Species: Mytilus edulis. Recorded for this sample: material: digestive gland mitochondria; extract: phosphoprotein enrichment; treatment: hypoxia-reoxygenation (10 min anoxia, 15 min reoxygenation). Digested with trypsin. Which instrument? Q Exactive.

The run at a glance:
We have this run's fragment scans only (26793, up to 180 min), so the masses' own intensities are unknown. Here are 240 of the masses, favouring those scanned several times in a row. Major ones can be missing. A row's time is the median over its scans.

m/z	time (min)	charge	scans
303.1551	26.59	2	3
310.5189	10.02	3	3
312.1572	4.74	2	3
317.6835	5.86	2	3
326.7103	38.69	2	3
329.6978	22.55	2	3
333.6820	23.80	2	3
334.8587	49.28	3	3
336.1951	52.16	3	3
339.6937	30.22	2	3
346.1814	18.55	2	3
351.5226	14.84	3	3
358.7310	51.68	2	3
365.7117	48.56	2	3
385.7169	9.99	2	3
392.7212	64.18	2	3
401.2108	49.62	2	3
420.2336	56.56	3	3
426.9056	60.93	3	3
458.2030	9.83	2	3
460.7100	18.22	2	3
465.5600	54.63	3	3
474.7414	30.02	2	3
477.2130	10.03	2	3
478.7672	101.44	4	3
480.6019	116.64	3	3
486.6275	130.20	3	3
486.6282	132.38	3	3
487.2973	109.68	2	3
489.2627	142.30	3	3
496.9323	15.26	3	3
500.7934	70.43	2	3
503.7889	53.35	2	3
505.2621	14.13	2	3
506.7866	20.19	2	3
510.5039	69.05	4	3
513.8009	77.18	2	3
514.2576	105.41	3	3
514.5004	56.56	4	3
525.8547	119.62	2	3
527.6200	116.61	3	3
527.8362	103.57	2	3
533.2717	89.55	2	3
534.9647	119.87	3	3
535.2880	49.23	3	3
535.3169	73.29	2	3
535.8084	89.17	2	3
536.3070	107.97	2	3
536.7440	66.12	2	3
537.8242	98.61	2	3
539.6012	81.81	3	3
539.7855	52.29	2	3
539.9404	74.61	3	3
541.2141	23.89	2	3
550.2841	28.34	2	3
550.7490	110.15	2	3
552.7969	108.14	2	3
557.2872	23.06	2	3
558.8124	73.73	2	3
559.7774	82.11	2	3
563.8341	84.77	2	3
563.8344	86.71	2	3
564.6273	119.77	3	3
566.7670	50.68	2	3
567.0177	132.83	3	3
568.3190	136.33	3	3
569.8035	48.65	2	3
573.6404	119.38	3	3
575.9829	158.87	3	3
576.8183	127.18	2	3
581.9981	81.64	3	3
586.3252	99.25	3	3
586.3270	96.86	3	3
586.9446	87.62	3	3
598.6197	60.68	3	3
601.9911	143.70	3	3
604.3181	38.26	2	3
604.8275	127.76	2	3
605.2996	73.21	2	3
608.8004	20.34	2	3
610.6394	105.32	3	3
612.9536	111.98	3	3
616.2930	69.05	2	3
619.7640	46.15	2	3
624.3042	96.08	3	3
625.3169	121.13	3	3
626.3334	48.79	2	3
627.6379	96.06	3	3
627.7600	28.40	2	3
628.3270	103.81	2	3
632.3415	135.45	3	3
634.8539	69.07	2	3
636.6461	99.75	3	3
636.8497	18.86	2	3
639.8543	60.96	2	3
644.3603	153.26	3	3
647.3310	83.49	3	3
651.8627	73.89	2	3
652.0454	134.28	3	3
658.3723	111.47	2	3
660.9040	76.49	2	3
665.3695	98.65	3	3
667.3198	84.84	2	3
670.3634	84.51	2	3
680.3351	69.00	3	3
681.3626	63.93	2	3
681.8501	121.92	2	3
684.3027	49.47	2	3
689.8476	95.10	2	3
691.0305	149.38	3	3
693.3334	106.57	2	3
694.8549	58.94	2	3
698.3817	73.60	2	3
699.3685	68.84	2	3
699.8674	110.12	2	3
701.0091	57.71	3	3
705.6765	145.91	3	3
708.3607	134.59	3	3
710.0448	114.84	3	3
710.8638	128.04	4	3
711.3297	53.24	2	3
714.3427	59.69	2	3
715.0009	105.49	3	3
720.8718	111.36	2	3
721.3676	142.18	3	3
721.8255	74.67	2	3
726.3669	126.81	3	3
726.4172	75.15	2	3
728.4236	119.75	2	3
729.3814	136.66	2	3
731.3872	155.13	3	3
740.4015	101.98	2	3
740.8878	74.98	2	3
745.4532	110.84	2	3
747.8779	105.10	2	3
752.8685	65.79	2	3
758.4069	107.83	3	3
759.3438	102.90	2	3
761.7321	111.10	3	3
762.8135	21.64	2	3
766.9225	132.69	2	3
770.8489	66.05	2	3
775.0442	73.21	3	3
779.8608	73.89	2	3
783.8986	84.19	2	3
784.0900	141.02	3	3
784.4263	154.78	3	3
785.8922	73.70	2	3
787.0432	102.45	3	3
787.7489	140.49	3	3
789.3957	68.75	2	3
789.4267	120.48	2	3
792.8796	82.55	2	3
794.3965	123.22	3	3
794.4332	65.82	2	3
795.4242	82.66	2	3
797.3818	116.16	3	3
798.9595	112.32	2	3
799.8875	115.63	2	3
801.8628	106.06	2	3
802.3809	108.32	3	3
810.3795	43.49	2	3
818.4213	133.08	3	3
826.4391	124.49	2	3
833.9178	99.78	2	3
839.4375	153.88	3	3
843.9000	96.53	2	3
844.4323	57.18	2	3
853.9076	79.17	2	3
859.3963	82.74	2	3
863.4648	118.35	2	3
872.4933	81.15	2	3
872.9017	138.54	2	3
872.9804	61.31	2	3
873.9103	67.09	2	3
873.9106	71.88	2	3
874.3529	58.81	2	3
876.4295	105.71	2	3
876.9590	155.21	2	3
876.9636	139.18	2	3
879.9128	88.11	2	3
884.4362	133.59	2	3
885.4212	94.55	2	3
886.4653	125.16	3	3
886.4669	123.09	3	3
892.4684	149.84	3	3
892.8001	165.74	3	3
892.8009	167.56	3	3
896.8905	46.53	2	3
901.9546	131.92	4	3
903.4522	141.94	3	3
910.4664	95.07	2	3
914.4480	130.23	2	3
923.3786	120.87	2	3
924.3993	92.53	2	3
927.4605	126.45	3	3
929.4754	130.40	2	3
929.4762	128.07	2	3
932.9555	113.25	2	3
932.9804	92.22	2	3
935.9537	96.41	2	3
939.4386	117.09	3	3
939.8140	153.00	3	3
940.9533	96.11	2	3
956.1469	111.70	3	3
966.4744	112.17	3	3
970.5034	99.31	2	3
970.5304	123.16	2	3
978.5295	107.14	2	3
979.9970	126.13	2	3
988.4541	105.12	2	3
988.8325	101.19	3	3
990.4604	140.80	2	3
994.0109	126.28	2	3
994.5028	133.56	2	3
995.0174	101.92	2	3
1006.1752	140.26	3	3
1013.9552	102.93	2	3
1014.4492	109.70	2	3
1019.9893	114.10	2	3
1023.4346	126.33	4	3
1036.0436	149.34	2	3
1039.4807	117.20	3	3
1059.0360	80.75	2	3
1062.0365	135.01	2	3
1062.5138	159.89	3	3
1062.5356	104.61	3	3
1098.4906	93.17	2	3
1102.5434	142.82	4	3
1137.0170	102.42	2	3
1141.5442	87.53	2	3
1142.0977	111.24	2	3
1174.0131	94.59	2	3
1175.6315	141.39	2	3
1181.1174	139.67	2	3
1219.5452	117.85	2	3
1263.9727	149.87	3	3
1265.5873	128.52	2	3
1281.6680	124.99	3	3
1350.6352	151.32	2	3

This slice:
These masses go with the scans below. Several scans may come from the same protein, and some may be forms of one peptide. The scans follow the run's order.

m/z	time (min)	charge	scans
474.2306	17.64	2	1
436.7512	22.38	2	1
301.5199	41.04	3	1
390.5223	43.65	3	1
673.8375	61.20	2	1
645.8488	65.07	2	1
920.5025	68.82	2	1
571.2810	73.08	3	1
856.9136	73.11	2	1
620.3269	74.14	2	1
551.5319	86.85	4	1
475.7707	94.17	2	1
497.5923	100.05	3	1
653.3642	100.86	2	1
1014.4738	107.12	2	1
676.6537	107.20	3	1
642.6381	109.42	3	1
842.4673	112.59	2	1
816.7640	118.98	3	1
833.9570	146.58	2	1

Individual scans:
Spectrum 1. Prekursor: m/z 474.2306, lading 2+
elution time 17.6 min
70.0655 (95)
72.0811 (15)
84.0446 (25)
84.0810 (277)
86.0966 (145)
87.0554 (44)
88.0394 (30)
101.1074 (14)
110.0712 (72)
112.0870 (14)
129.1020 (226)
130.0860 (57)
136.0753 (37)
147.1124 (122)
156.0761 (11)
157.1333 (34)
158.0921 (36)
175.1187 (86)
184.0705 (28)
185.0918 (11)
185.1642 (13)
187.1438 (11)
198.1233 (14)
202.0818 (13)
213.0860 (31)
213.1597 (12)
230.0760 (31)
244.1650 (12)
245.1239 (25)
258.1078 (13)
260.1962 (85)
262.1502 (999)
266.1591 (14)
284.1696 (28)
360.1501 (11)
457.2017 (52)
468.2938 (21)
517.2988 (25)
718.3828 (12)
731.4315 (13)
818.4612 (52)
Annotation: 147.1124 is y1 | 284.1696 is y2 | 468.2938 is y4 | 718.3828 is y6 | 230.0760 is b2 | 129.1020 is y1-18 | 130.0860 is y1-17 | 266.1591 is y2-18 | 87.0554 is a1 | 202.0818 is a2 | 84.0810 is immonium K-17 | 86.0966 is immonium L/I | 88.0394 is immonium D | 101.1074 is immonium K | 110.0712 is immonium H | 136.0753 is immonium Y
ID: NDSYALHK
Match confidence: secure
Protein: PSMC5 (MEDL_56152, A0A8S3UCN0)

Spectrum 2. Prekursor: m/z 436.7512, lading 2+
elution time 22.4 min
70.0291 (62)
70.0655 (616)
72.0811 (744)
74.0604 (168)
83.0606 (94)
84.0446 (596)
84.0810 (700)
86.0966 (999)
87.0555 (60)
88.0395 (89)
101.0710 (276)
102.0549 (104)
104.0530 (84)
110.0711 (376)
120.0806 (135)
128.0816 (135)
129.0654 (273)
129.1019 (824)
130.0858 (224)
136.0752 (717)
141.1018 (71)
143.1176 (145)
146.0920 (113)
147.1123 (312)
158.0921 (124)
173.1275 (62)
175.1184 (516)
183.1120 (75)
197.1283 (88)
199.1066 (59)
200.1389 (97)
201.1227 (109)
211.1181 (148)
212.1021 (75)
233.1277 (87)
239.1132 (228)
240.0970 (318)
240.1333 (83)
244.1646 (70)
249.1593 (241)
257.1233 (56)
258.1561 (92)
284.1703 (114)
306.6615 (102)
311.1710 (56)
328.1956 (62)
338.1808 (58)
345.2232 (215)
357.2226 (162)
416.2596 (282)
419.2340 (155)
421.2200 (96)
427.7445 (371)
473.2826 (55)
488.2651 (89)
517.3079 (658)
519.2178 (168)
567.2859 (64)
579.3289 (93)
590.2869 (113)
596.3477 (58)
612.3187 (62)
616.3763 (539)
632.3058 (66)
Annotation: 175.1184 is y1 | 345.2232 is y3 | 416.2596 is y4 | 517.3079 is y5 | 616.3763 is y6 | 257.1233 is b2 | 158.0921 is y1-17 | 239.1132 is b2-18 | 240.0970 is b2-17 | 338.1808 is b3-18 | 567.2859 is b6-18 | 101.0710 is a1 | 328.1956 is a3 | 427.7445 is precursor-18^2 | 72.0811 is immonium V | 74.0604 is immonium T | 84.0446 is immonium Q-17 | 86.0966 is immonium L/I
ID: QQVTAGIR
Match confidence: secure
Protein: Receptor protein-tyrosine kinase (MEDL_34461, A0A8S3SJU0)

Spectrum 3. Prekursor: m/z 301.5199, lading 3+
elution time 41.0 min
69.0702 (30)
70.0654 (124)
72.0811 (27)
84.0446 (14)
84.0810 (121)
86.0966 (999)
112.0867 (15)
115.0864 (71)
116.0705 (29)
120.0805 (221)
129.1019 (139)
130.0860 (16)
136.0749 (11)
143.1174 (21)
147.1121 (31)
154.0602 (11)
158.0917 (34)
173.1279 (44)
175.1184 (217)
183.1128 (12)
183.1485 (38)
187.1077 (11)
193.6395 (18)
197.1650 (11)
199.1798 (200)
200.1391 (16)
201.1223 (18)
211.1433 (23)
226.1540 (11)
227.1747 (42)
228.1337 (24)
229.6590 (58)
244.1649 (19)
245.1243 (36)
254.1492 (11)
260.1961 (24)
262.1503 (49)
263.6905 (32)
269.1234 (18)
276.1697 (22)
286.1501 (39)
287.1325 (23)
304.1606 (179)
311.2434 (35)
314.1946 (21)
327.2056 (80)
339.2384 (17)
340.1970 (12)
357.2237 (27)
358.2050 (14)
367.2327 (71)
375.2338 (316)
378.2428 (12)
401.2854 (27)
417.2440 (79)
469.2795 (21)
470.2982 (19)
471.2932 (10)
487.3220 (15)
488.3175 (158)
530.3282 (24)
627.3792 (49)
Annotation: 175.1184 is y1 | 304.1606 is y2 | 417.2440 is y3 | 530.3282 is y4 | 627.3792 is y5 | 314.1946 is y5^2 | 378.2428 is y6^2 | 276.1697 is b2 | 158.0917 is y1-17 | 286.1501 is y2-18 | 287.1325 is y2-17 | 469.2795 is b4-17 | 183.1485 is internal PL-28 | 199.1798 is internal LI-28 | 211.1433 is internal PL | 226.1540 is internal KP | 227.1747 is internal LI | 339.2384 is internal KPL | 70.0654 is immonium P | 84.0446 is immonium E-18 | 84.0810 is immonium K-17 | 86.0966 is immonium L/I | 112.0867 is immonium R-17 | 120.0805 is immonium F
ID: FKPLIER
Match confidence: secure
Protein: Receptor protein-tyrosine kinase (MEDL_34461, A0A8S3SJU0)

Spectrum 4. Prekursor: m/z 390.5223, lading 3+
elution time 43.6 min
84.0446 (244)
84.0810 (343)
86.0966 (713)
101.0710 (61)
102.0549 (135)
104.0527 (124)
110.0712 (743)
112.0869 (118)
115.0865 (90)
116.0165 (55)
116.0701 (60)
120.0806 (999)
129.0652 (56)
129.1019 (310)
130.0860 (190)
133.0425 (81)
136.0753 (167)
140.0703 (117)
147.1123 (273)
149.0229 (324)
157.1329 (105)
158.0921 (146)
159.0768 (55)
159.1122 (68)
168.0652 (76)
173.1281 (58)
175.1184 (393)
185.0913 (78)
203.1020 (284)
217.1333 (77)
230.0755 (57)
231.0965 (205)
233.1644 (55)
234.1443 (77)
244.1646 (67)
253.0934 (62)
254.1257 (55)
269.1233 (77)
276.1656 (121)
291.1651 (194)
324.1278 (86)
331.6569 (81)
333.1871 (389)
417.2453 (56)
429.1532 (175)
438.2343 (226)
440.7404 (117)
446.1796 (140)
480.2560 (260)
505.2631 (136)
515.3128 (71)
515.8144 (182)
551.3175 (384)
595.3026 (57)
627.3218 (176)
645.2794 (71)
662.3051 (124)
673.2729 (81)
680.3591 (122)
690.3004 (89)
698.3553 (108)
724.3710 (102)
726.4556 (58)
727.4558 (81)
Annotation: 175.1184 is y1 | 276.1656 is y2 | 333.1871 is y3 | 480.2560 is y4 | 627.3218 is y5 | 724.3710 is y6 | 440.7404 is y7^2 | 505.2631 is y8^2 | 446.1796 is b3 | 690.3004 is b5 | 158.0921 is y1-17 | 429.1532 is b3-17 | 673.2729 is b5-17 | 133.0425 is a1 | 662.3051 is a5 | 84.0446 is immonium E-18 | 102.0549 is immonium E | 112.0869 is immonium R-17 | 120.0806 is immonium F
ID: C(cam)ERPFFGTR
Match confidence: secure
Protein: LIM domain-containing protein (MEDL_47921, A0A8S3TPM9)

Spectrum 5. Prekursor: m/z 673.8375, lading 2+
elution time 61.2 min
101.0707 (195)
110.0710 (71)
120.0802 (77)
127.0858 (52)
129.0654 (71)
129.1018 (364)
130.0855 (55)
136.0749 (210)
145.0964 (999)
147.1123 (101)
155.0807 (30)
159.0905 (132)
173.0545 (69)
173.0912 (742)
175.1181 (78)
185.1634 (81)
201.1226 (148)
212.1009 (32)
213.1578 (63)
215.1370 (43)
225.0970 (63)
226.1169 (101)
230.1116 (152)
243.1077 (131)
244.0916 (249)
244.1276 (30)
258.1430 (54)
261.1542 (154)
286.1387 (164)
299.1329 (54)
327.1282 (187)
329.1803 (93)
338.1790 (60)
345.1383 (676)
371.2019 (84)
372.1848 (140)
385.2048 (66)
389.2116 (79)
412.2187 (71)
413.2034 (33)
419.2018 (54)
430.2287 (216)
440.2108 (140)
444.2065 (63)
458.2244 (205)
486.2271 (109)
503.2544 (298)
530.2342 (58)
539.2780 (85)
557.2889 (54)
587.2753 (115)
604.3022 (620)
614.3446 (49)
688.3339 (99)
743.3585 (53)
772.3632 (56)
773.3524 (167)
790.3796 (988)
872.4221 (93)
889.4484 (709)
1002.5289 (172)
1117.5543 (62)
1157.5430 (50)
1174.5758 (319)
Annotation: 147.1123 is y1 | 261.1542 is y2 | 389.2116 is y3 | 503.2544 is y4 | 604.3022 is y5 | 790.3796 is y6 | 889.4484 is y7 | 1002.5289 is y8 | 1117.5543 is y9 | 1174.5758 is y10 | 173.0912 is b2 | 230.1116 is b3 | 345.1383 is b4 | 458.2244 is b5 | 557.2889 is b6 | 129.1018 is y1-18 | 130.0855 is y1-17 | 244.1276 is y2-17 | 371.2019 is y3-18 | 372.1848 is y3-17 | 486.2271 is y4-17 | 587.2753 is y5-17 | 772.3632 is y6-18 | 773.3524 is y6-17 | 872.4221 is y7-17 | 1157.5430 is y10-17 | 155.0807 is b2-18 | 212.1009 is b3-18 | 327.1282 is b4-18 | 440.2108 is b5-18 | 539.2780 is b6-18 | 145.0964 is a2 | 430.2287 is a5 | 129.0654 is internal AG | 173.0545 is internal GD | 185.1634 is internal IV-28 | 213.1578 is internal IV | 243.1077 is internal NQ | 244.0916 is internal AGD | 286.1387 is internal GDI | 385.2048 is internal GDIV | 530.2342 is internal WTNQ | 101.0707 is immonium Q | 159.0905 is immonium W
ID: TAGDIVWTNQNK
Match confidence: secure
Protein: a variant or close relative of Receptor protein-tyrosine kinase (MEDL_34461, A0A8S3SJU0)

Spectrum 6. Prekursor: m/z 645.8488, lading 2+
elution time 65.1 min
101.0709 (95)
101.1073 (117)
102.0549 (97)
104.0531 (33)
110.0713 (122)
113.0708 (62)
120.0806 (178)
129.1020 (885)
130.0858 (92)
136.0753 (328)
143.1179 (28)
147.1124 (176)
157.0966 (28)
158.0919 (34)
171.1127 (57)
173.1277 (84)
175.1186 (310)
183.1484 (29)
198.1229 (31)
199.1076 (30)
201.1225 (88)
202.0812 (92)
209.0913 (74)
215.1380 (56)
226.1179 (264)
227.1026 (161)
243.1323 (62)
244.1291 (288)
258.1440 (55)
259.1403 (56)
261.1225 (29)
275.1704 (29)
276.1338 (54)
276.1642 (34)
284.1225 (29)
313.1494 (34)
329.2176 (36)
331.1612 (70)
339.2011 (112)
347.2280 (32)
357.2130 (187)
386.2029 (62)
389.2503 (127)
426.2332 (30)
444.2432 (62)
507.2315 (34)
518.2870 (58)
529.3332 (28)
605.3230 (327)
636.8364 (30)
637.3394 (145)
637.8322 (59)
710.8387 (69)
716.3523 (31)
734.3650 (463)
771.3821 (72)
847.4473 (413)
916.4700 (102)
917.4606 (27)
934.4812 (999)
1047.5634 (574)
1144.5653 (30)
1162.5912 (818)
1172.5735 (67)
Annotation: 175.1186 is y1 | 276.1642 is y2 | 389.2503 is y3 | 518.2870 is y4 | 605.3230 is y5 | 734.3650 is y6 | 847.4473 is y7 | 934.4812 is y8 | 1047.5634 is y9 | 1162.5912 is y10 | 244.1291 is b2 | 357.2130 is b3 | 444.2432 is b4 | 158.0919 is y1-17 | 259.1403 is y2-17 | 716.3523 is y6-18 | 916.4700 is y8-18 | 917.4606 is y8-17 | 226.1179 is b2-18 | 227.1026 is b2-17 | 339.2011 is b3-18 | 426.2332 is b4-18 | 101.1073 is a1 | 329.2176 is a3 | 636.8364 is precursor-18^2 | 637.3394 is precursor-17^2 | 173.1277 is internal IS-28 | 201.1225 is internal IS | 215.1380 is internal LT | 243.1323 is internal LE | 102.0549 is immonium E
ID: KDISLESELTR
Match confidence: secure
Protein: Receptor protein-tyrosine kinase (MEDL_34461, A0A8S3SJU0)

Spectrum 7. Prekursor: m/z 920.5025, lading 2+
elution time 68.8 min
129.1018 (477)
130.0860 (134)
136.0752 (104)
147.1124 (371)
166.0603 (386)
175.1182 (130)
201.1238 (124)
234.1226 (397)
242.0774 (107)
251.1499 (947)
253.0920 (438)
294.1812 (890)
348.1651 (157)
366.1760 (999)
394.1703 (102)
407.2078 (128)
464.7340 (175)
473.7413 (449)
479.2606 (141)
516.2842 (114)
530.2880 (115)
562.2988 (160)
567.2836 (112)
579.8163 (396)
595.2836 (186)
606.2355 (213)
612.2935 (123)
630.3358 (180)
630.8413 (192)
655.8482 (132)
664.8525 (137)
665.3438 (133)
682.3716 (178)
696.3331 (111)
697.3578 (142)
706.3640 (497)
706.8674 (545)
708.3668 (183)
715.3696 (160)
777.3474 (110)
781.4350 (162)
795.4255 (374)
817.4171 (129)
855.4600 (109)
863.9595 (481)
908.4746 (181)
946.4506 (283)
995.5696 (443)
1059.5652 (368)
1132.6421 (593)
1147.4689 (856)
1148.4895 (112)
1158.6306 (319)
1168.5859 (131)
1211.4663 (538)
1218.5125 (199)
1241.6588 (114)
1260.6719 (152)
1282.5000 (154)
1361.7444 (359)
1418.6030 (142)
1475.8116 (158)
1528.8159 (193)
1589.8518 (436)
Annotation: 147.1124 is y1 | 294.1812 is y2 | 682.3716 is y6 | 781.4350 is y7 | 995.5696 is y9 | 1132.6421 is y10 | 1260.6719 is y11 | 630.8413 is y11^2 | 1361.7444 is y12 | 1589.8518 is y14 | 795.4255 is y14^2 | 863.9595 is y15^2 | 251.1499 is b2 | 366.1760 is b3 | 479.2606 is b4 | 708.3668 is b6 | 473.7413 is b8^2 | 1059.5652 is b9 | 530.2880 is b9^2 | 1158.6306 is b10 | 579.8163 is b10^2 | 630.3358 is b11^2 | 129.1018 is y1-18 | 130.0860 is y1-17 | 665.3438 is y6-17 | 855.4600 is y15-17^2 | 348.1651 is b3-18 | 562.2988 is b5-18 | 464.7340 is b8-18^2 | 1241.6588 is b11-18 | 664.8525 is b12-18^2 | 715.3696 is b13-18^2 | 1528.8159 is b14-18 | 201.1238 is internal VT | 253.0920 is internal HD
ID: IHDLTQHTIVTSTVFK
Match confidence: secure
Protein: CAPN5 (MEDL_49413, A0A8S3U057)

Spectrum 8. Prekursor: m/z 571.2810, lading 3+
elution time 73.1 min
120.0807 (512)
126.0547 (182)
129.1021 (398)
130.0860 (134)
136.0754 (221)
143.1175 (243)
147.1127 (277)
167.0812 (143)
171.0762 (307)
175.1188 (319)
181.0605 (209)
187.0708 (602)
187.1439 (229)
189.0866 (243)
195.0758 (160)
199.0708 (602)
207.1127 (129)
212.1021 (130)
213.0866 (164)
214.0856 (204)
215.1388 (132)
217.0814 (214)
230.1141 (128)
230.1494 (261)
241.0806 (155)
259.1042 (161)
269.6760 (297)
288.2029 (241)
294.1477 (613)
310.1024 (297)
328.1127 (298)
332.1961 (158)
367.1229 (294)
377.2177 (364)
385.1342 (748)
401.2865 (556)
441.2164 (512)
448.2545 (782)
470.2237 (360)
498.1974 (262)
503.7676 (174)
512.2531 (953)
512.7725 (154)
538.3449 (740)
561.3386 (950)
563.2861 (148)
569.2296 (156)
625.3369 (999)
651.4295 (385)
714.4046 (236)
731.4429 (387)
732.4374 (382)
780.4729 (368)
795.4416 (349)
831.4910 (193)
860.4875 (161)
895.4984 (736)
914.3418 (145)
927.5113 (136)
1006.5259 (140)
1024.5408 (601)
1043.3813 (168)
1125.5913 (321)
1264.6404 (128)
Annotation: 175.1188 is y1 | 288.2029 is y2 | 401.2865 is y3 | 538.3449 is y4 | 269.6760 is y4^2 | 651.4295 is y5 | 780.4729 is y6 | 895.4984 is y7 | 448.2545 is y7^2 | 1024.5408 is y8 | 512.7725 is y8^2 | 1125.5913 is y9 | 1006.5259 is y8-18 | 503.7676 is y8-18^2 | 241.0806 is b2-17 | 328.1127 is b3-17 | 385.1342 is b4-17 | 498.1974 is b5-18 | 569.2296 is b6-18 | 914.3418 is b9-18 | 1043.3813 is b10-18 | 230.1141 is a2 | 259.1042 is internal SGN
ID: QESGNATEDELHLLR
Match confidence: secure
Protein: Acyl-CoA dehydrogenase family member 11 (MEDL_67430, A0A8S3VH60)
Looks chimeric with: ESEGIIAFM(ox)K [z=2] - 147.1127 is y1 | 217.0814 is b2 | 294.1477 is y2 | 441.2164 is y3 | 512.2531 is y4 | 625.3369 is y5 | 795.4416 is y7

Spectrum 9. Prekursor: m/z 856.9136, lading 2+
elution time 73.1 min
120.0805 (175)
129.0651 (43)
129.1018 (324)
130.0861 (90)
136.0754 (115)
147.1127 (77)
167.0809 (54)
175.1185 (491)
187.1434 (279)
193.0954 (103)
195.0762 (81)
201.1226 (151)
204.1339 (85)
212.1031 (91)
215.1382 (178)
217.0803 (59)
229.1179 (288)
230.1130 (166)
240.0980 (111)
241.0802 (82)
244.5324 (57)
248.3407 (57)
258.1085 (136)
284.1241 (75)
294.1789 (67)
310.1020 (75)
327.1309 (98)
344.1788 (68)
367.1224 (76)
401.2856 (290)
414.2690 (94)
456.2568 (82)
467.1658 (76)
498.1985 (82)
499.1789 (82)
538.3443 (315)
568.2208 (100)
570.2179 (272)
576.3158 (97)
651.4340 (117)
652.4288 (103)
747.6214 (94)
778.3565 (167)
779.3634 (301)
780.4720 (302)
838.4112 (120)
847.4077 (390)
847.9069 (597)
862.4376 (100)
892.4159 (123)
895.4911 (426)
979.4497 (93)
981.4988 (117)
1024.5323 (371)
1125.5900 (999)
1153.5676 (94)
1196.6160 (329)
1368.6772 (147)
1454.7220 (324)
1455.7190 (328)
Annotation: 175.1185 is y1 | 401.2856 is y3 | 538.3443 is y4 | 651.4340 is y5 | 780.4720 is y6 | 895.4911 is y7 | 1024.5323 is y8 | 1125.5900 is y9 | 1196.6160 is y10 | 1454.7220 is y13 | 258.1085 is b2 | 240.0980 is b2-18 | 241.0802 is b2-17 | 327.1309 is b3-18 | 498.1985 is b5-18 | 499.1789 is b5-17 | 570.2179 is b6-17 | 230.1130 is a2 | 847.4077 is precursor-18^2 | 847.9069 is precursor-17^2 | 217.0803 is internal ES | 1455.7190 is y13 isotope
ID: QESGNATEDELHLLR with an M+1 precursor
Match confidence: probable
Alternative assignments: QESGN(deam)ATEDELHLLR (outside chance)
The 1 Da shift has two readings: isotope or deamidation.
Protein: Acyl-CoA dehydrogenase family member 11 (MEDL_67430, A0A8S3VH60)

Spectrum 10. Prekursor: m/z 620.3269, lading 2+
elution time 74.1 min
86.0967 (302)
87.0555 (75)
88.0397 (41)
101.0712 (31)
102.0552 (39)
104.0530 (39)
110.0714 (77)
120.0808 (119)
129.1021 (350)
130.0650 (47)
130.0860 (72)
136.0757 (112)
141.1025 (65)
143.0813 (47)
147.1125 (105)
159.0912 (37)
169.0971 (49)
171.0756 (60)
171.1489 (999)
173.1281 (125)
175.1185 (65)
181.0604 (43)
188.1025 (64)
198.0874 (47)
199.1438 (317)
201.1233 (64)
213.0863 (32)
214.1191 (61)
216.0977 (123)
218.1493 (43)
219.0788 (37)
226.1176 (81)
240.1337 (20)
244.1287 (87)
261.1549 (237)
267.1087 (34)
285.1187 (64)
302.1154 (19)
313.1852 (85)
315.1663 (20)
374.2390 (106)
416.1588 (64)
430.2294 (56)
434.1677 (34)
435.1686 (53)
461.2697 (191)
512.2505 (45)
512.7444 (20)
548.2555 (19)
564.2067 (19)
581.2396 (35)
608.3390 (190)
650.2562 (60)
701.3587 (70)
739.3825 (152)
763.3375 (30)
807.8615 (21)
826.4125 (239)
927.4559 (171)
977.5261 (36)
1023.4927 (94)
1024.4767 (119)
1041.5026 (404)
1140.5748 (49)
Annotation: 147.1125 is y1 | 261.1549 is y2 | 374.2390 is y3 | 461.2697 is y4 | 608.3390 is y5 | 739.3825 is y6 | 826.4125 is y7 | 927.4559 is y8 | 1041.5026 is y9 | 1140.5748 is y10 | 199.1438 is b2 | 313.1852 is b3 | 129.1021 is y1-18 | 130.0860 is y1-17 | 244.1287 is y2-17 | 1023.4927 is y9-18 | 1024.4767 is y9-17 | 512.2505 is y9-18^2 | 512.7444 is y9-17^2 | 171.1489 is a2 | 173.1281 is internal SI-28 | 188.1025 is internal NT-28 | 198.0874 is internal NT-18 | 201.1233 is internal SI | 214.1191 is internal VN | 216.0977 is internal NT | 219.0788 is internal SM | 315.1663 is internal VNT | 434.1677 is internal NTSM | 86.0967 is immonium L/I | 87.0555 is immonium N | 104.0530 is immonium M | 120.0808 is immonium F
ID: VVNTSMFSINK
Match confidence: secure
Protein: CAPN5 (MEDL_49413, A0A8S3U057)

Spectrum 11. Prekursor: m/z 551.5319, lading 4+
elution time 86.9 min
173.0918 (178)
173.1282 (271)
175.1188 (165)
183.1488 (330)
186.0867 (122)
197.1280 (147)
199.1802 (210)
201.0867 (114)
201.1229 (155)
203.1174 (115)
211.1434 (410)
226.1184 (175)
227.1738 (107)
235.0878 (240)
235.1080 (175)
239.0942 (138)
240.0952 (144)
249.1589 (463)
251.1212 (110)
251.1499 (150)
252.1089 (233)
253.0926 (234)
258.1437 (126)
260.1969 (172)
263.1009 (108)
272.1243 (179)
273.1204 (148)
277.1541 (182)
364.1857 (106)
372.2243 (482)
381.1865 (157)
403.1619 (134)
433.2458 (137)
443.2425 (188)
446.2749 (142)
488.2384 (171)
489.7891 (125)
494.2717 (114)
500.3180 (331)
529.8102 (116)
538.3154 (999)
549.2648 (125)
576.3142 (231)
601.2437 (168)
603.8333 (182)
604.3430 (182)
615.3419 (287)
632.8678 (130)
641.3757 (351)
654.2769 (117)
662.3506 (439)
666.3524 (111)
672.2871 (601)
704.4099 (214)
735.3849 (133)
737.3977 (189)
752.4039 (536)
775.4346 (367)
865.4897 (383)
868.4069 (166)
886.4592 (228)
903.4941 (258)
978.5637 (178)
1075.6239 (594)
Annotation: 372.2243 is y3 | 500.3180 is y4 | 615.3419 is y5 | 752.4039 is y6 | 865.4897 is y7 | 433.2458 is y7^2 | 978.5637 is y8 | 489.7891 is y8^2 | 1075.6239 is y9 | 538.3154 is y9^2 | 603.8333 is y10^2 | 277.1541 is b2 | 364.1857 is b3 | 549.2648 is b5 | 258.1437 is y2-17 | 249.1589 is a2 | 273.1204 is internal SAN | 381.1865 is internal HDK | 494.2717 is internal LHDK | 576.3142 is internal PLLHD | 704.4099 is internal PLLHDK
ID: IYSANANDFMPLLHDKPQK with an M+1 precursor
Match confidence: secure
Protein: CAPN5 (MEDL_49413, A0A8S3U057)

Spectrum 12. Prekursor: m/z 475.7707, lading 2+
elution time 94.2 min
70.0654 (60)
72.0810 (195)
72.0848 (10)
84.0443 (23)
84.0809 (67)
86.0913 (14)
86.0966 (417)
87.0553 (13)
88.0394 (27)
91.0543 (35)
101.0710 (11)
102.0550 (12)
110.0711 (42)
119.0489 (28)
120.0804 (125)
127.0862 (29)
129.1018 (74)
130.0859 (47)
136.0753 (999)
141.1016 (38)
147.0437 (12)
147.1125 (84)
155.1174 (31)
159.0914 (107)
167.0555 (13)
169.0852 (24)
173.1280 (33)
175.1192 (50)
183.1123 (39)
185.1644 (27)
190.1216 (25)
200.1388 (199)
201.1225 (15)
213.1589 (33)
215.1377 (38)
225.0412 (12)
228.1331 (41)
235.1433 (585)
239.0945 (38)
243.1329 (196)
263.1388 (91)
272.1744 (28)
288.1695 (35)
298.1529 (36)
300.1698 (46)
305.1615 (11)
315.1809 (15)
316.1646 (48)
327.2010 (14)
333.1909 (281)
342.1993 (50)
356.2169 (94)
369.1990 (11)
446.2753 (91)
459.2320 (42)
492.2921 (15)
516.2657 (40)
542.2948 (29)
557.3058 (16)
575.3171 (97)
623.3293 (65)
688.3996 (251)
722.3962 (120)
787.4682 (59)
Annotation: 147.1125 is y1 | 333.1909 is y2 | 446.2753 is y3 | 575.3171 is y4 | 688.3996 is y5 | 787.4682 is y6 | 263.1388 is b2 | 129.1018 is y1-18 | 130.0859 is y1-17 | 315.1809 is y2-18 | 316.1646 is y2-17 | 557.3058 is y4-18 | 235.1433 is a2 | 185.1644 is internal VI-28 | 213.1589 is internal VI | 215.1377 is internal IE-28 | 243.1329 is internal IE | 272.1744 is internal IW-28 | 300.1698 is internal IW | 342.1993 is internal VIE | 356.2169 is internal IEI | 542.2948 is internal IEIW | 72.0810 is immonium V | 84.0443 is immonium E-18 | 84.0809 is immonium K-17 | 86.0966 is immonium L/I | 102.0550 is immonium E | 136.0753 is immonium Y | 159.0914 is immonium W
ID: YVIEIWK
Match confidence: secure
Protein: a variant or close relative of Receptor protein-tyrosine kinase (MEDL_34461, A0A8S3SJU0)

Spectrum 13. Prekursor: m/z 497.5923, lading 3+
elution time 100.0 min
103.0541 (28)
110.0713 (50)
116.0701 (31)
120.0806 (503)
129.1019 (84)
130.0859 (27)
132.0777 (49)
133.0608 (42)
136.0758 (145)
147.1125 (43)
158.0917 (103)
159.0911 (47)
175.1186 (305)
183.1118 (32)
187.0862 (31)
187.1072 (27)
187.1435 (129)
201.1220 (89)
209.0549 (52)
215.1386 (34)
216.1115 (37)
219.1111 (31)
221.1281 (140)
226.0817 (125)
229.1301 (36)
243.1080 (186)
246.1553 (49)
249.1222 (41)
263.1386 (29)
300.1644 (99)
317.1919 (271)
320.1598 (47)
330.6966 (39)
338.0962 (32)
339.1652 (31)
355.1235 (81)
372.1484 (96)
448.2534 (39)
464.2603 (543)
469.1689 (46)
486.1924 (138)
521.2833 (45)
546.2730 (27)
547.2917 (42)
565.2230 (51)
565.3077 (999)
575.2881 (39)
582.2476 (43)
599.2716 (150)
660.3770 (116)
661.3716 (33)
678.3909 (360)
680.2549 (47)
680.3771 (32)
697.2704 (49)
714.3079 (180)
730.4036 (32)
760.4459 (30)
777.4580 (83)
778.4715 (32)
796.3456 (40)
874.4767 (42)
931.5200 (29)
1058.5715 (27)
Annotation: 175.1186 is y1 | 246.1553 is y2 | 317.1919 is y3 | 464.2603 is y4 | 565.3077 is y5 | 678.3909 is y6 | 777.4580 is y7 | 243.1080 is b2 | 372.1484 is b3 | 486.1924 is b4 | 599.2716 is b5 | 714.3079 is b6 | 158.0917 is y1-17 | 229.1301 is y2-17 | 300.1644 is y3-17 | 547.2917 is y5-18 | 660.3770 is y6-18 | 330.6966 is y6-18^2 | 874.4767 is y8-18 | 226.0817 is b2-17 | 355.1235 is b3-17 | 469.1689 is b4-17 | 582.2476 is b5-17 | 697.2704 is b6-17 | 796.3456 is b7-17 | 187.1435 is internal LT-28 | 215.1386 is internal LT | 219.1111 is internal FA | 221.1281 is internal TF-28 | 249.1222 is internal TF | 320.1598 is internal TFA | 120.0806 is immonium F
ID: NQENLDVLTFAAR
Match confidence: secure
Protein: a variant or close relative of Acyl-CoA dehydrogenase family member 11 (MEDL_67430, A0A8S3VH60)

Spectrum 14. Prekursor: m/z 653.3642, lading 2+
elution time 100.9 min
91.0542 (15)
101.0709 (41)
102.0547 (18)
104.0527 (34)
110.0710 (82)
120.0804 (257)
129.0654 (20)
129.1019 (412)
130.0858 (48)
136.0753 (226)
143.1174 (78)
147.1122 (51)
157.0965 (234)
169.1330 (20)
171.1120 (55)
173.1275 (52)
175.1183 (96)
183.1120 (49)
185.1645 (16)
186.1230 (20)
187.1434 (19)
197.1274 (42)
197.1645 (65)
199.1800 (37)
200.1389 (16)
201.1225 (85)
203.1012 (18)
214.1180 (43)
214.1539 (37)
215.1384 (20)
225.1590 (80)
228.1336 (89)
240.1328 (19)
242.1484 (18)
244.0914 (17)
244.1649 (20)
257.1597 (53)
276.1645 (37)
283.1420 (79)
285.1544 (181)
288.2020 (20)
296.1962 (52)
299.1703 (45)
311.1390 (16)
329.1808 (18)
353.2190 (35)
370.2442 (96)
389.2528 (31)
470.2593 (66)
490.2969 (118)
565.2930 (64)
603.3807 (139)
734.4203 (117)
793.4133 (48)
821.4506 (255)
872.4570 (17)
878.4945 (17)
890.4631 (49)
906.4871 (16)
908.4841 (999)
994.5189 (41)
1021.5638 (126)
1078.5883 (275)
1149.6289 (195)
Annotation: 175.1183 is y1 | 276.1645 is y2 | 389.2528 is y3 | 490.2969 is y4 | 603.3807 is y5 | 734.4203 is y6 | 821.4506 is y7 | 908.4841 is y8 | 1021.5638 is y9 | 1078.5883 is y10 | 1149.6289 is y11 | 157.0965 is b2 | 228.1336 is b3 | 285.1544 is b4 | 129.1019 is a2 | 200.1389 is a3 | 257.1597 is a4 | 101.0709 is internal AG-28 | 129.0654 is internal AG | 143.1174 is internal VA-28 | 171.1120 is internal VA | 173.1275 is internal IS-28 | 183.1120 is internal IS-18 | 187.1434 is internal LT-28 | 197.1274 is internal LT-18 | 201.1225 is internal IS | 215.1384 is internal LT | 242.1484 is internal AGI | 329.1808 is internal AGIS | 104.0527 is immonium M
ID: GVAGISSMLTLTR
Match confidence: secure
Protein: Acyl-CoA dehydrogenase family member 11 (MEDL_67430, A0A8S3VH60)

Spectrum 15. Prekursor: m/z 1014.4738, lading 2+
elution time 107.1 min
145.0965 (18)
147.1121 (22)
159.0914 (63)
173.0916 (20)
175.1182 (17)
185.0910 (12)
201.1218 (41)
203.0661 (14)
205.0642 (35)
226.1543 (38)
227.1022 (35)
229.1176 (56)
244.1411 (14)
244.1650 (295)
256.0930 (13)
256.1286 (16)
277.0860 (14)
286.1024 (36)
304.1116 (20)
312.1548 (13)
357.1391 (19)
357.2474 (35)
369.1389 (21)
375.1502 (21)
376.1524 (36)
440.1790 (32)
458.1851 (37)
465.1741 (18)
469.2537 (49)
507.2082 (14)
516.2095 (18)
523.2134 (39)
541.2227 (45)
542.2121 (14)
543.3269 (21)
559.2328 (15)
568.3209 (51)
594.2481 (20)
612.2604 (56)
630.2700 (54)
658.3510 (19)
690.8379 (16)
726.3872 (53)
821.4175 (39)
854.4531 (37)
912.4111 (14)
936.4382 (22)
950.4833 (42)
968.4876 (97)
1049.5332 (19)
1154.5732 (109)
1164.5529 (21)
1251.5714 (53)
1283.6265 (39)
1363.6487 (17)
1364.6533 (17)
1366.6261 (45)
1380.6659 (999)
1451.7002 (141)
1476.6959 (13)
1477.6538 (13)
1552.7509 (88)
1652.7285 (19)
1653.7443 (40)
Annotation: 175.1182 is y1 | 469.2537 is y3 | 568.3209 is y4 | 726.3872 is y6 | 854.4531 is y7 | 968.4876 is y8 | 1154.5732 is y9 | 1283.6265 is y10 | 1380.6659 is y11 | 690.8379 is y11^2 | 1451.7002 is y12 | 1552.7509 is y13 | 173.0916 is b2 | 375.1502 is b4 | 950.4833 is y8-18 | 1363.6487 is y11-17 | 357.1391 is b4-18 | 458.1851 is b5-18 | 559.2328 is b6-18 | 630.2700 is b7-18 | 145.0965 is a2 | 203.0661 is internal SD | 227.1022 is internal PE | 286.1024 is internal SDT-18 | 304.1116 is internal SDT | 159.0914 is immonium W | 1364.6533 is y11-17 isotope
ID: TASDTTAPEWNQSAVFFR
Match confidence: secure
Protein: CAPN5 (MEDL_49413, A0A8S3U057)
Looks chimeric with: VEM(ox)GTQNSDIDYDWIPK [z=2] - 147.1121 is y1 | 229.1176 is b2 | 244.1650 is y2 | 357.2474 is y3 | 376.1524 is b3 | 543.3269 is y4 | 658.3510 is y5 | 821.4175 is y6 | 936.4382 is y7 | 1049.5332 is y8 | 1164.5529 is y9

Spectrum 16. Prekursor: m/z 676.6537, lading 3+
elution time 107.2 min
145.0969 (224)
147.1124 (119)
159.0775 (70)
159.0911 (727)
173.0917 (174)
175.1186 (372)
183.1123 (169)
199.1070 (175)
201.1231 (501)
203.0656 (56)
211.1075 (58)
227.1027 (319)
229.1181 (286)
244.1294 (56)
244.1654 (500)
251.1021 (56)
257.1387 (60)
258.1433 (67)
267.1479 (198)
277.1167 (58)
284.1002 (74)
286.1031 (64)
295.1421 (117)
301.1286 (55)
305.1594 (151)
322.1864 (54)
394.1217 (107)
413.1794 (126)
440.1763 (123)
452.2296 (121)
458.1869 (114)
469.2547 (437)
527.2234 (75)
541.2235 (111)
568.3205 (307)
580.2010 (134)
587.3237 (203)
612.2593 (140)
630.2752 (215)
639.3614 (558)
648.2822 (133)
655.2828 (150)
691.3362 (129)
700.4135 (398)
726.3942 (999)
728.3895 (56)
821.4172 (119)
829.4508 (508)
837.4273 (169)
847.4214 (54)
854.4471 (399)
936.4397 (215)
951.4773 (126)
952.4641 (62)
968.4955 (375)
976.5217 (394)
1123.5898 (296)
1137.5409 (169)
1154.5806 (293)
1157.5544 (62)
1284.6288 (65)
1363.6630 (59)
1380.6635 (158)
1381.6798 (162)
The same neutral mass as scan 15, in a different charge state and at about the same time. Shared peaks include that scan's y1, y3, y4, y6, y7, y8, y9 and y11.
Annotation: 175.1186 is y1 | 322.1864 is y2 | 469.2547 is y3 | 568.3205 is y4 | 639.3614 is y5 | 726.3942 is y6 | 854.4471 is y7 | 968.4955 is y8 | 1154.5806 is y9 | 1380.6635 is y11 | 173.0917 is b2 | 648.2822 is b7 | 305.1594 is y2-17 | 452.2296 is y3-17 | 837.4273 is y7-17 | 951.4773 is y8-17 | 1137.5409 is y9-17 | 458.1869 is b5-18 | 630.2752 is b7-18 | 145.0969 is a2 | 159.0775 is internal AS | 199.1070 is internal PE-28 | 203.0656 is internal SD | 227.1027 is internal PE | 258.1433 is internal SAV | 267.1479 is internal FF-28 | 295.1421 is internal FF | 301.1286 is internal WN | 413.1794 is internal PEW | 527.2234 is internal PEWN | 655.2828 is internal PEWNQ | 159.0911 is immonium W
ID: TASDTTAPEWNQSAVFFR
Match confidence: secure
Protein: CAPN5 (MEDL_49413, A0A8S3U057)

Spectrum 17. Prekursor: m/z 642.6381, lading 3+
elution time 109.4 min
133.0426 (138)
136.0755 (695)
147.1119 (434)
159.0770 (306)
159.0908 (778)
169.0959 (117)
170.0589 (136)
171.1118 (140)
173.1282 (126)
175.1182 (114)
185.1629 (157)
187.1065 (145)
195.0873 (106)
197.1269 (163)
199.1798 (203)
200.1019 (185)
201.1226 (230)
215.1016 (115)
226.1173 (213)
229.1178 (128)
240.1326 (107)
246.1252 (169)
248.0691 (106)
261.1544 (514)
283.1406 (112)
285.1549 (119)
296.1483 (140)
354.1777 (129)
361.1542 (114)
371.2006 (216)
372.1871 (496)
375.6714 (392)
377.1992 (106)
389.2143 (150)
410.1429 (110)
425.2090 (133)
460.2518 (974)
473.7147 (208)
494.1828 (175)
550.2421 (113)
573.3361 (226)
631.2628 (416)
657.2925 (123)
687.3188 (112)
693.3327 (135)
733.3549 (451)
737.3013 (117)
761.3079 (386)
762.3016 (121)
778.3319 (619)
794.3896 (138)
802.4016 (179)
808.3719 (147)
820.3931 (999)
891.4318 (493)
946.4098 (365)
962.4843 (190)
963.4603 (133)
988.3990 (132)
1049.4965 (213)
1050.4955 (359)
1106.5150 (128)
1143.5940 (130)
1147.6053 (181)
Annotation: 147.1119 is y1 | 261.1544 is y2 | 389.2143 is y3 | 460.2518 is y4 | 573.3361 is y5 | 733.3549 is y6 | 820.3931 is y7 | 891.4318 is y8 | 1049.4965 is y10 | 171.1118 is b2 | 285.1549 is b3 | 631.2628 is b5 | 778.3319 is b6 | 1106.5150 is b10 | 371.2006 is y3-18 | 372.1871 is y3-17 | 761.3079 is b6-17 | 946.4098 is b8-18 | 159.0770 is internal SA | 169.0959 is internal VS-18 | 187.1065 is internal VS | 200.1019 is internal AQ | 248.0691 is internal SC(cam) | 361.1542 is internal SC(cam)L | 494.1828 is internal C(cam)WF | 133.0426 is immonium C(cam) | 159.0908 is immonium W
ID: IGNC(cam)WFVSAASC(cam)LAQNK
Match confidence: secure
Protein: CAPN5 (MEDL_49413, A0A8S3U057)

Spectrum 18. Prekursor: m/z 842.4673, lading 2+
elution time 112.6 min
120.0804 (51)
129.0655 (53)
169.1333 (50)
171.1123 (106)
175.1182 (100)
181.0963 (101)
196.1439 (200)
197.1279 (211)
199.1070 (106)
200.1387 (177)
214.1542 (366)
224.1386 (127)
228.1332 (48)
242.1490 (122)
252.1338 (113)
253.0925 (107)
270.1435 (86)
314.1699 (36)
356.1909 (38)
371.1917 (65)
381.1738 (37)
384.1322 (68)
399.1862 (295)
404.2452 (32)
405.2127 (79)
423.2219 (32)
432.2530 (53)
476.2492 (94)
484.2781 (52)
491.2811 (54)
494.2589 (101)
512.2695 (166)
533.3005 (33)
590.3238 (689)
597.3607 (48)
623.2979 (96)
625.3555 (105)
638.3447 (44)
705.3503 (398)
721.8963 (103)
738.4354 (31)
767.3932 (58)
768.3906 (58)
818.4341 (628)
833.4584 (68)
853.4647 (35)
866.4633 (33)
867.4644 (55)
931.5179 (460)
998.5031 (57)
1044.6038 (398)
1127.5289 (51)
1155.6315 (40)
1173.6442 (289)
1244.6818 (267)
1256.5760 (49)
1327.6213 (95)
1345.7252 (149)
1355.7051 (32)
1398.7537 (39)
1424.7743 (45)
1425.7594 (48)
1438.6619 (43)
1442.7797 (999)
Annotation: 175.1182 is y1 | 432.2530 is y4 | 533.3005 is y5 | 590.3238 is y6 | 705.3503 is y7 | 818.4341 is y8 | 931.5179 is y9 | 1044.6038 is y10 | 1173.6442 is y11 | 1244.6818 is y12 | 1345.7252 is y13 | 1442.7797 is y14 | 721.8963 is y14^2 | 242.1490 is b2 | 1155.6315 is y11-18 | 1424.7743 is y14-18 | 1425.7594 is y14-17 | 224.1386 is b2-18 | 423.2219 is b4-17 | 494.2589 is b5-17 | 623.2979 is b6-17 | 214.1542 is a2 | 833.4584 is precursor-18^2 | 171.1123 is internal AV | 181.0963 is internal PT-18 | 199.1070 is internal PT | 252.1338 is internal PTA-18 | 270.1435 is internal PTA | 314.1699 is internal AEL | 399.1862 is internal PTAE | 512.2695 is internal PTAEL | 625.3555 is internal PTAELL
ID: QLPTAELLLDGTSAVR
Match confidence: secure
Protein: Acyl-CoA dehydrogenase family member 11 (MEDL_67430, A0A8S3VH60)
Looks chimeric with: NIQAEEMVEFSSGLK [z=2] - 228.1332 is b2 | 356.1909 is b3 | 491.2811 is y5 | 638.3447 is y6 | 767.3932 is y7 | 866.4633 is y8

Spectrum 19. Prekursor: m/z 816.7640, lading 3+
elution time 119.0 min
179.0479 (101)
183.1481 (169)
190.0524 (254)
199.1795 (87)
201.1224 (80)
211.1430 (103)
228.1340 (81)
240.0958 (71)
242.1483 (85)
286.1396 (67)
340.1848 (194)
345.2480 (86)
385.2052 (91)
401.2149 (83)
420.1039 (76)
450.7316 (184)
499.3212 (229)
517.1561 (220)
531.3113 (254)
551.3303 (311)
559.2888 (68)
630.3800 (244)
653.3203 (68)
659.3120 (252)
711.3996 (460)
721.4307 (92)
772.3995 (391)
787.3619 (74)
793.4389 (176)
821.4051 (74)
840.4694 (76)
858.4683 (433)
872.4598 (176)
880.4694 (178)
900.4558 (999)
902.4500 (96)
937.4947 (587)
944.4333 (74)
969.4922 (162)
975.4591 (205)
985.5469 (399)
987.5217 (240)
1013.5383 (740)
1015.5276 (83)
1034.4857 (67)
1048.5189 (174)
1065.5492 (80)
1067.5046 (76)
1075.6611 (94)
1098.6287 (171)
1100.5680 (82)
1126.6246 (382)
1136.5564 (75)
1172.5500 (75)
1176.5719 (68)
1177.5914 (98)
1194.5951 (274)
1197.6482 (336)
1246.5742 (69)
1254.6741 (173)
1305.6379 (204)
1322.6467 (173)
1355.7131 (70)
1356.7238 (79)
Annotation: 345.2480 is y3 | 531.3113 is y5 | 630.3800 is y6 | 793.4389 is y7 | 880.4694 is y8 | 937.4947 is y9 | 1065.5492 is y10 | 1194.5951 is y11 | 1322.6467 is y12 | 201.1224 is b3^2 | 659.3120 is b5 | 772.3995 is b6 | 900.4558 is b7 | 450.7316 is b7^2 | 1013.5383 is b8 | 1126.6246 is b9 | 1254.6741 is b10 | 1048.5189 is y10-17 | 1176.5719 is y11-18 | 1305.6379 is y12-17 | 653.3203 is y12-17^2 | 1015.5276 is y18-18^2 | 872.4598 is a7 | 985.5469 is a8 | 1098.6287 is a9 | 242.1483 is internal LQ | 286.1396 is internal VGE | 385.2052 is internal VGEV
ID: MLREELQLLQEQGSYVGEVVK
Match confidence: secure
Protein: PSMC5 (MEDL_56152, A0A8S3UCN0)

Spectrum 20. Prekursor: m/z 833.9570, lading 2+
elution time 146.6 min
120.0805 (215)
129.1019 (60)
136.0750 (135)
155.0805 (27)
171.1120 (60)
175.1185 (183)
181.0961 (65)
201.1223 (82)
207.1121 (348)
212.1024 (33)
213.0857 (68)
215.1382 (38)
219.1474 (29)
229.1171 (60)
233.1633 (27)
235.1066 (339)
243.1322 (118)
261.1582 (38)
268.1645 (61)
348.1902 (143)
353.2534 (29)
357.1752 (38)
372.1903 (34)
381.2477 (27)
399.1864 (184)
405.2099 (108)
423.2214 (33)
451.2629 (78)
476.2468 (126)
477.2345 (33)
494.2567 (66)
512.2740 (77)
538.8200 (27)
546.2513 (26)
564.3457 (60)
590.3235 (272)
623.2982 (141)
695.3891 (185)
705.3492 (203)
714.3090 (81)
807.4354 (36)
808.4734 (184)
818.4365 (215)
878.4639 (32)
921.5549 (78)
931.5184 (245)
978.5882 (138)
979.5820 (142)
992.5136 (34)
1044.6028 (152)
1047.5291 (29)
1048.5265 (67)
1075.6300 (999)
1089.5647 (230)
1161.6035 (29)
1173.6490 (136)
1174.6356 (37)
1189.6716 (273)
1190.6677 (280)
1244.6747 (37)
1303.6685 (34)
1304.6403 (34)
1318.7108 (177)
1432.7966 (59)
Relative to scan 18, this peptide measures about 17.02 Da lighter. Recurring here: scan 18's y1, y6, y7, y8, y9, y10, y11 and y12.
Annotation: 175.1185 is y1 | 590.3235 is y6 | 705.3492 is y7 | 818.4365 is y8 | 931.5184 is y9 | 1044.6028 is y10 | 1173.6490 is y11 | 1244.6747 is y12 | 423.2214 is b4 | 494.2567 is b5 | 623.2982 is b6 | 207.1121 is b2-18 | 405.2099 is b4-18 | 476.2468 is b5-18 | 477.2345 is b5-17 | 399.1864 is internal PTAE
ID: (pyro)-QLPTAELLLDGTSAVR
Match confidence: secure
Protein: Acyl-CoA dehydrogenase family member 11 (MEDL_67430, A0A8S3VH60)
Looks chimeric with: SFLENPGLIMLYLR [z=2] - 235.1066 is b2 | 348.1902 is b3 | 451.2629 is y3 | 564.3457 is y4 | 695.3891 is y5 | 808.4734 is y6 | 921.5549 is y7 | 1075.6300 is y9 | 1189.6716 is y10 | 1318.7108 is y11

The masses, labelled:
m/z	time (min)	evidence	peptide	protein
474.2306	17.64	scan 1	NDSYALHK	PSMC5 (A0A8S3UCN0)
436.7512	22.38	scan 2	QQVTAGIR	Receptor protein-tyrosine kinase (A0A8S3SJU0)
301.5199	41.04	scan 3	FKPLIER	Receptor protein-tyrosine kinase (A0A8S3SJU0)
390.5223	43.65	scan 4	C(cam)ERPFFGTR	LIM domain-containing protein (A0A8S3TPM9)
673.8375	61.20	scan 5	TAGDIVWTNQNK	a variant or close relative of Receptor protein-tyrosine kinase (A0A8S3SJU0)
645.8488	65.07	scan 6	KDISLESELTR	Receptor protein-tyrosine kinase (A0A8S3SJU0)
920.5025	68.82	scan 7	IHDLTQHTIVTSTVFK	CAPN5 (A0A8S3U057)
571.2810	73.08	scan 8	QESGNATEDELHLLR	Acyl-CoA dehydrogenase family member 11 (A0A8S3VH60)
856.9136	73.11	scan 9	QESGNATEDELHLLR with an M+1 precursor	Acyl-CoA dehydrogenase family member 11 (A0A8S3VH60)
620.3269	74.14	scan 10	VVNTSMFSINK	CAPN5 (A0A8S3U057)
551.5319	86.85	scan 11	IYSANANDFMPLLHDKPQK with an M+1 precursor	CAPN5 (A0A8S3U057)
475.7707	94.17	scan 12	YVIEIWK	a variant or close relative of Receptor protein-tyrosine kinase (A0A8S3SJU0)
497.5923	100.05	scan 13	NQENLDVLTFAAR	a variant or close relative of Acyl-CoA dehydrogenase family member 11 (A0A8S3VH60)
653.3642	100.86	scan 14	GVAGISSMLTLTR	Acyl-CoA dehydrogenase family member 11 (A0A8S3VH60)
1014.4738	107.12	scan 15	TASDTTAPEWNQSAVFFR	CAPN5 (A0A8S3U057)
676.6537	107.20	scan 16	TASDTTAPEWNQSAVFFR	CAPN5 (A0A8S3U057)
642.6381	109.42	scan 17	IGNC(cam)WFVSAASC(cam)LAQNK	CAPN5 (A0A8S3U057)
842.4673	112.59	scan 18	QLPTAELLLDGTSAVR	Acyl-CoA dehydrogenase family member 11 (A0A8S3VH60)
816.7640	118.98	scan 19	MLREELQLLQEQGSYVGEVVK	PSMC5 (A0A8S3UCN0)
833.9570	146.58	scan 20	(pyro)-QLPTAELLLDGTSAVR	Acyl-CoA dehydrogenase family member 11 (A0A8S3VH60)

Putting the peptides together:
- Scans 1 and 19: 2 peptides of PSMC5 (MEDL_56152, A0A8S3UCN0). These scans cover residues 1-21 and 61-68 of its 349 residues.
- Scans 2, 3, 5, 6 and 12: 5 peptides of Receptor protein-tyrosine kinase (MEDL_34461, A0A8S3SJU0) or of its close relatives.
- Scans 7, 10, 11, 15, 16 and 17: 5 peptides of CAPN5 (MEDL_49413, A0A8S3U057). These scans cover residues 562-578, 829-839, 918-933, 968-986 and 1035-1052 of its 1122 residues.
- Scans 8, 9, 13, 14, 18 and 20: 4 peptides of Acyl-CoA dehydrogenase family member 11 (MEDL_67430, A0A8S3VH60) or of its close relatives.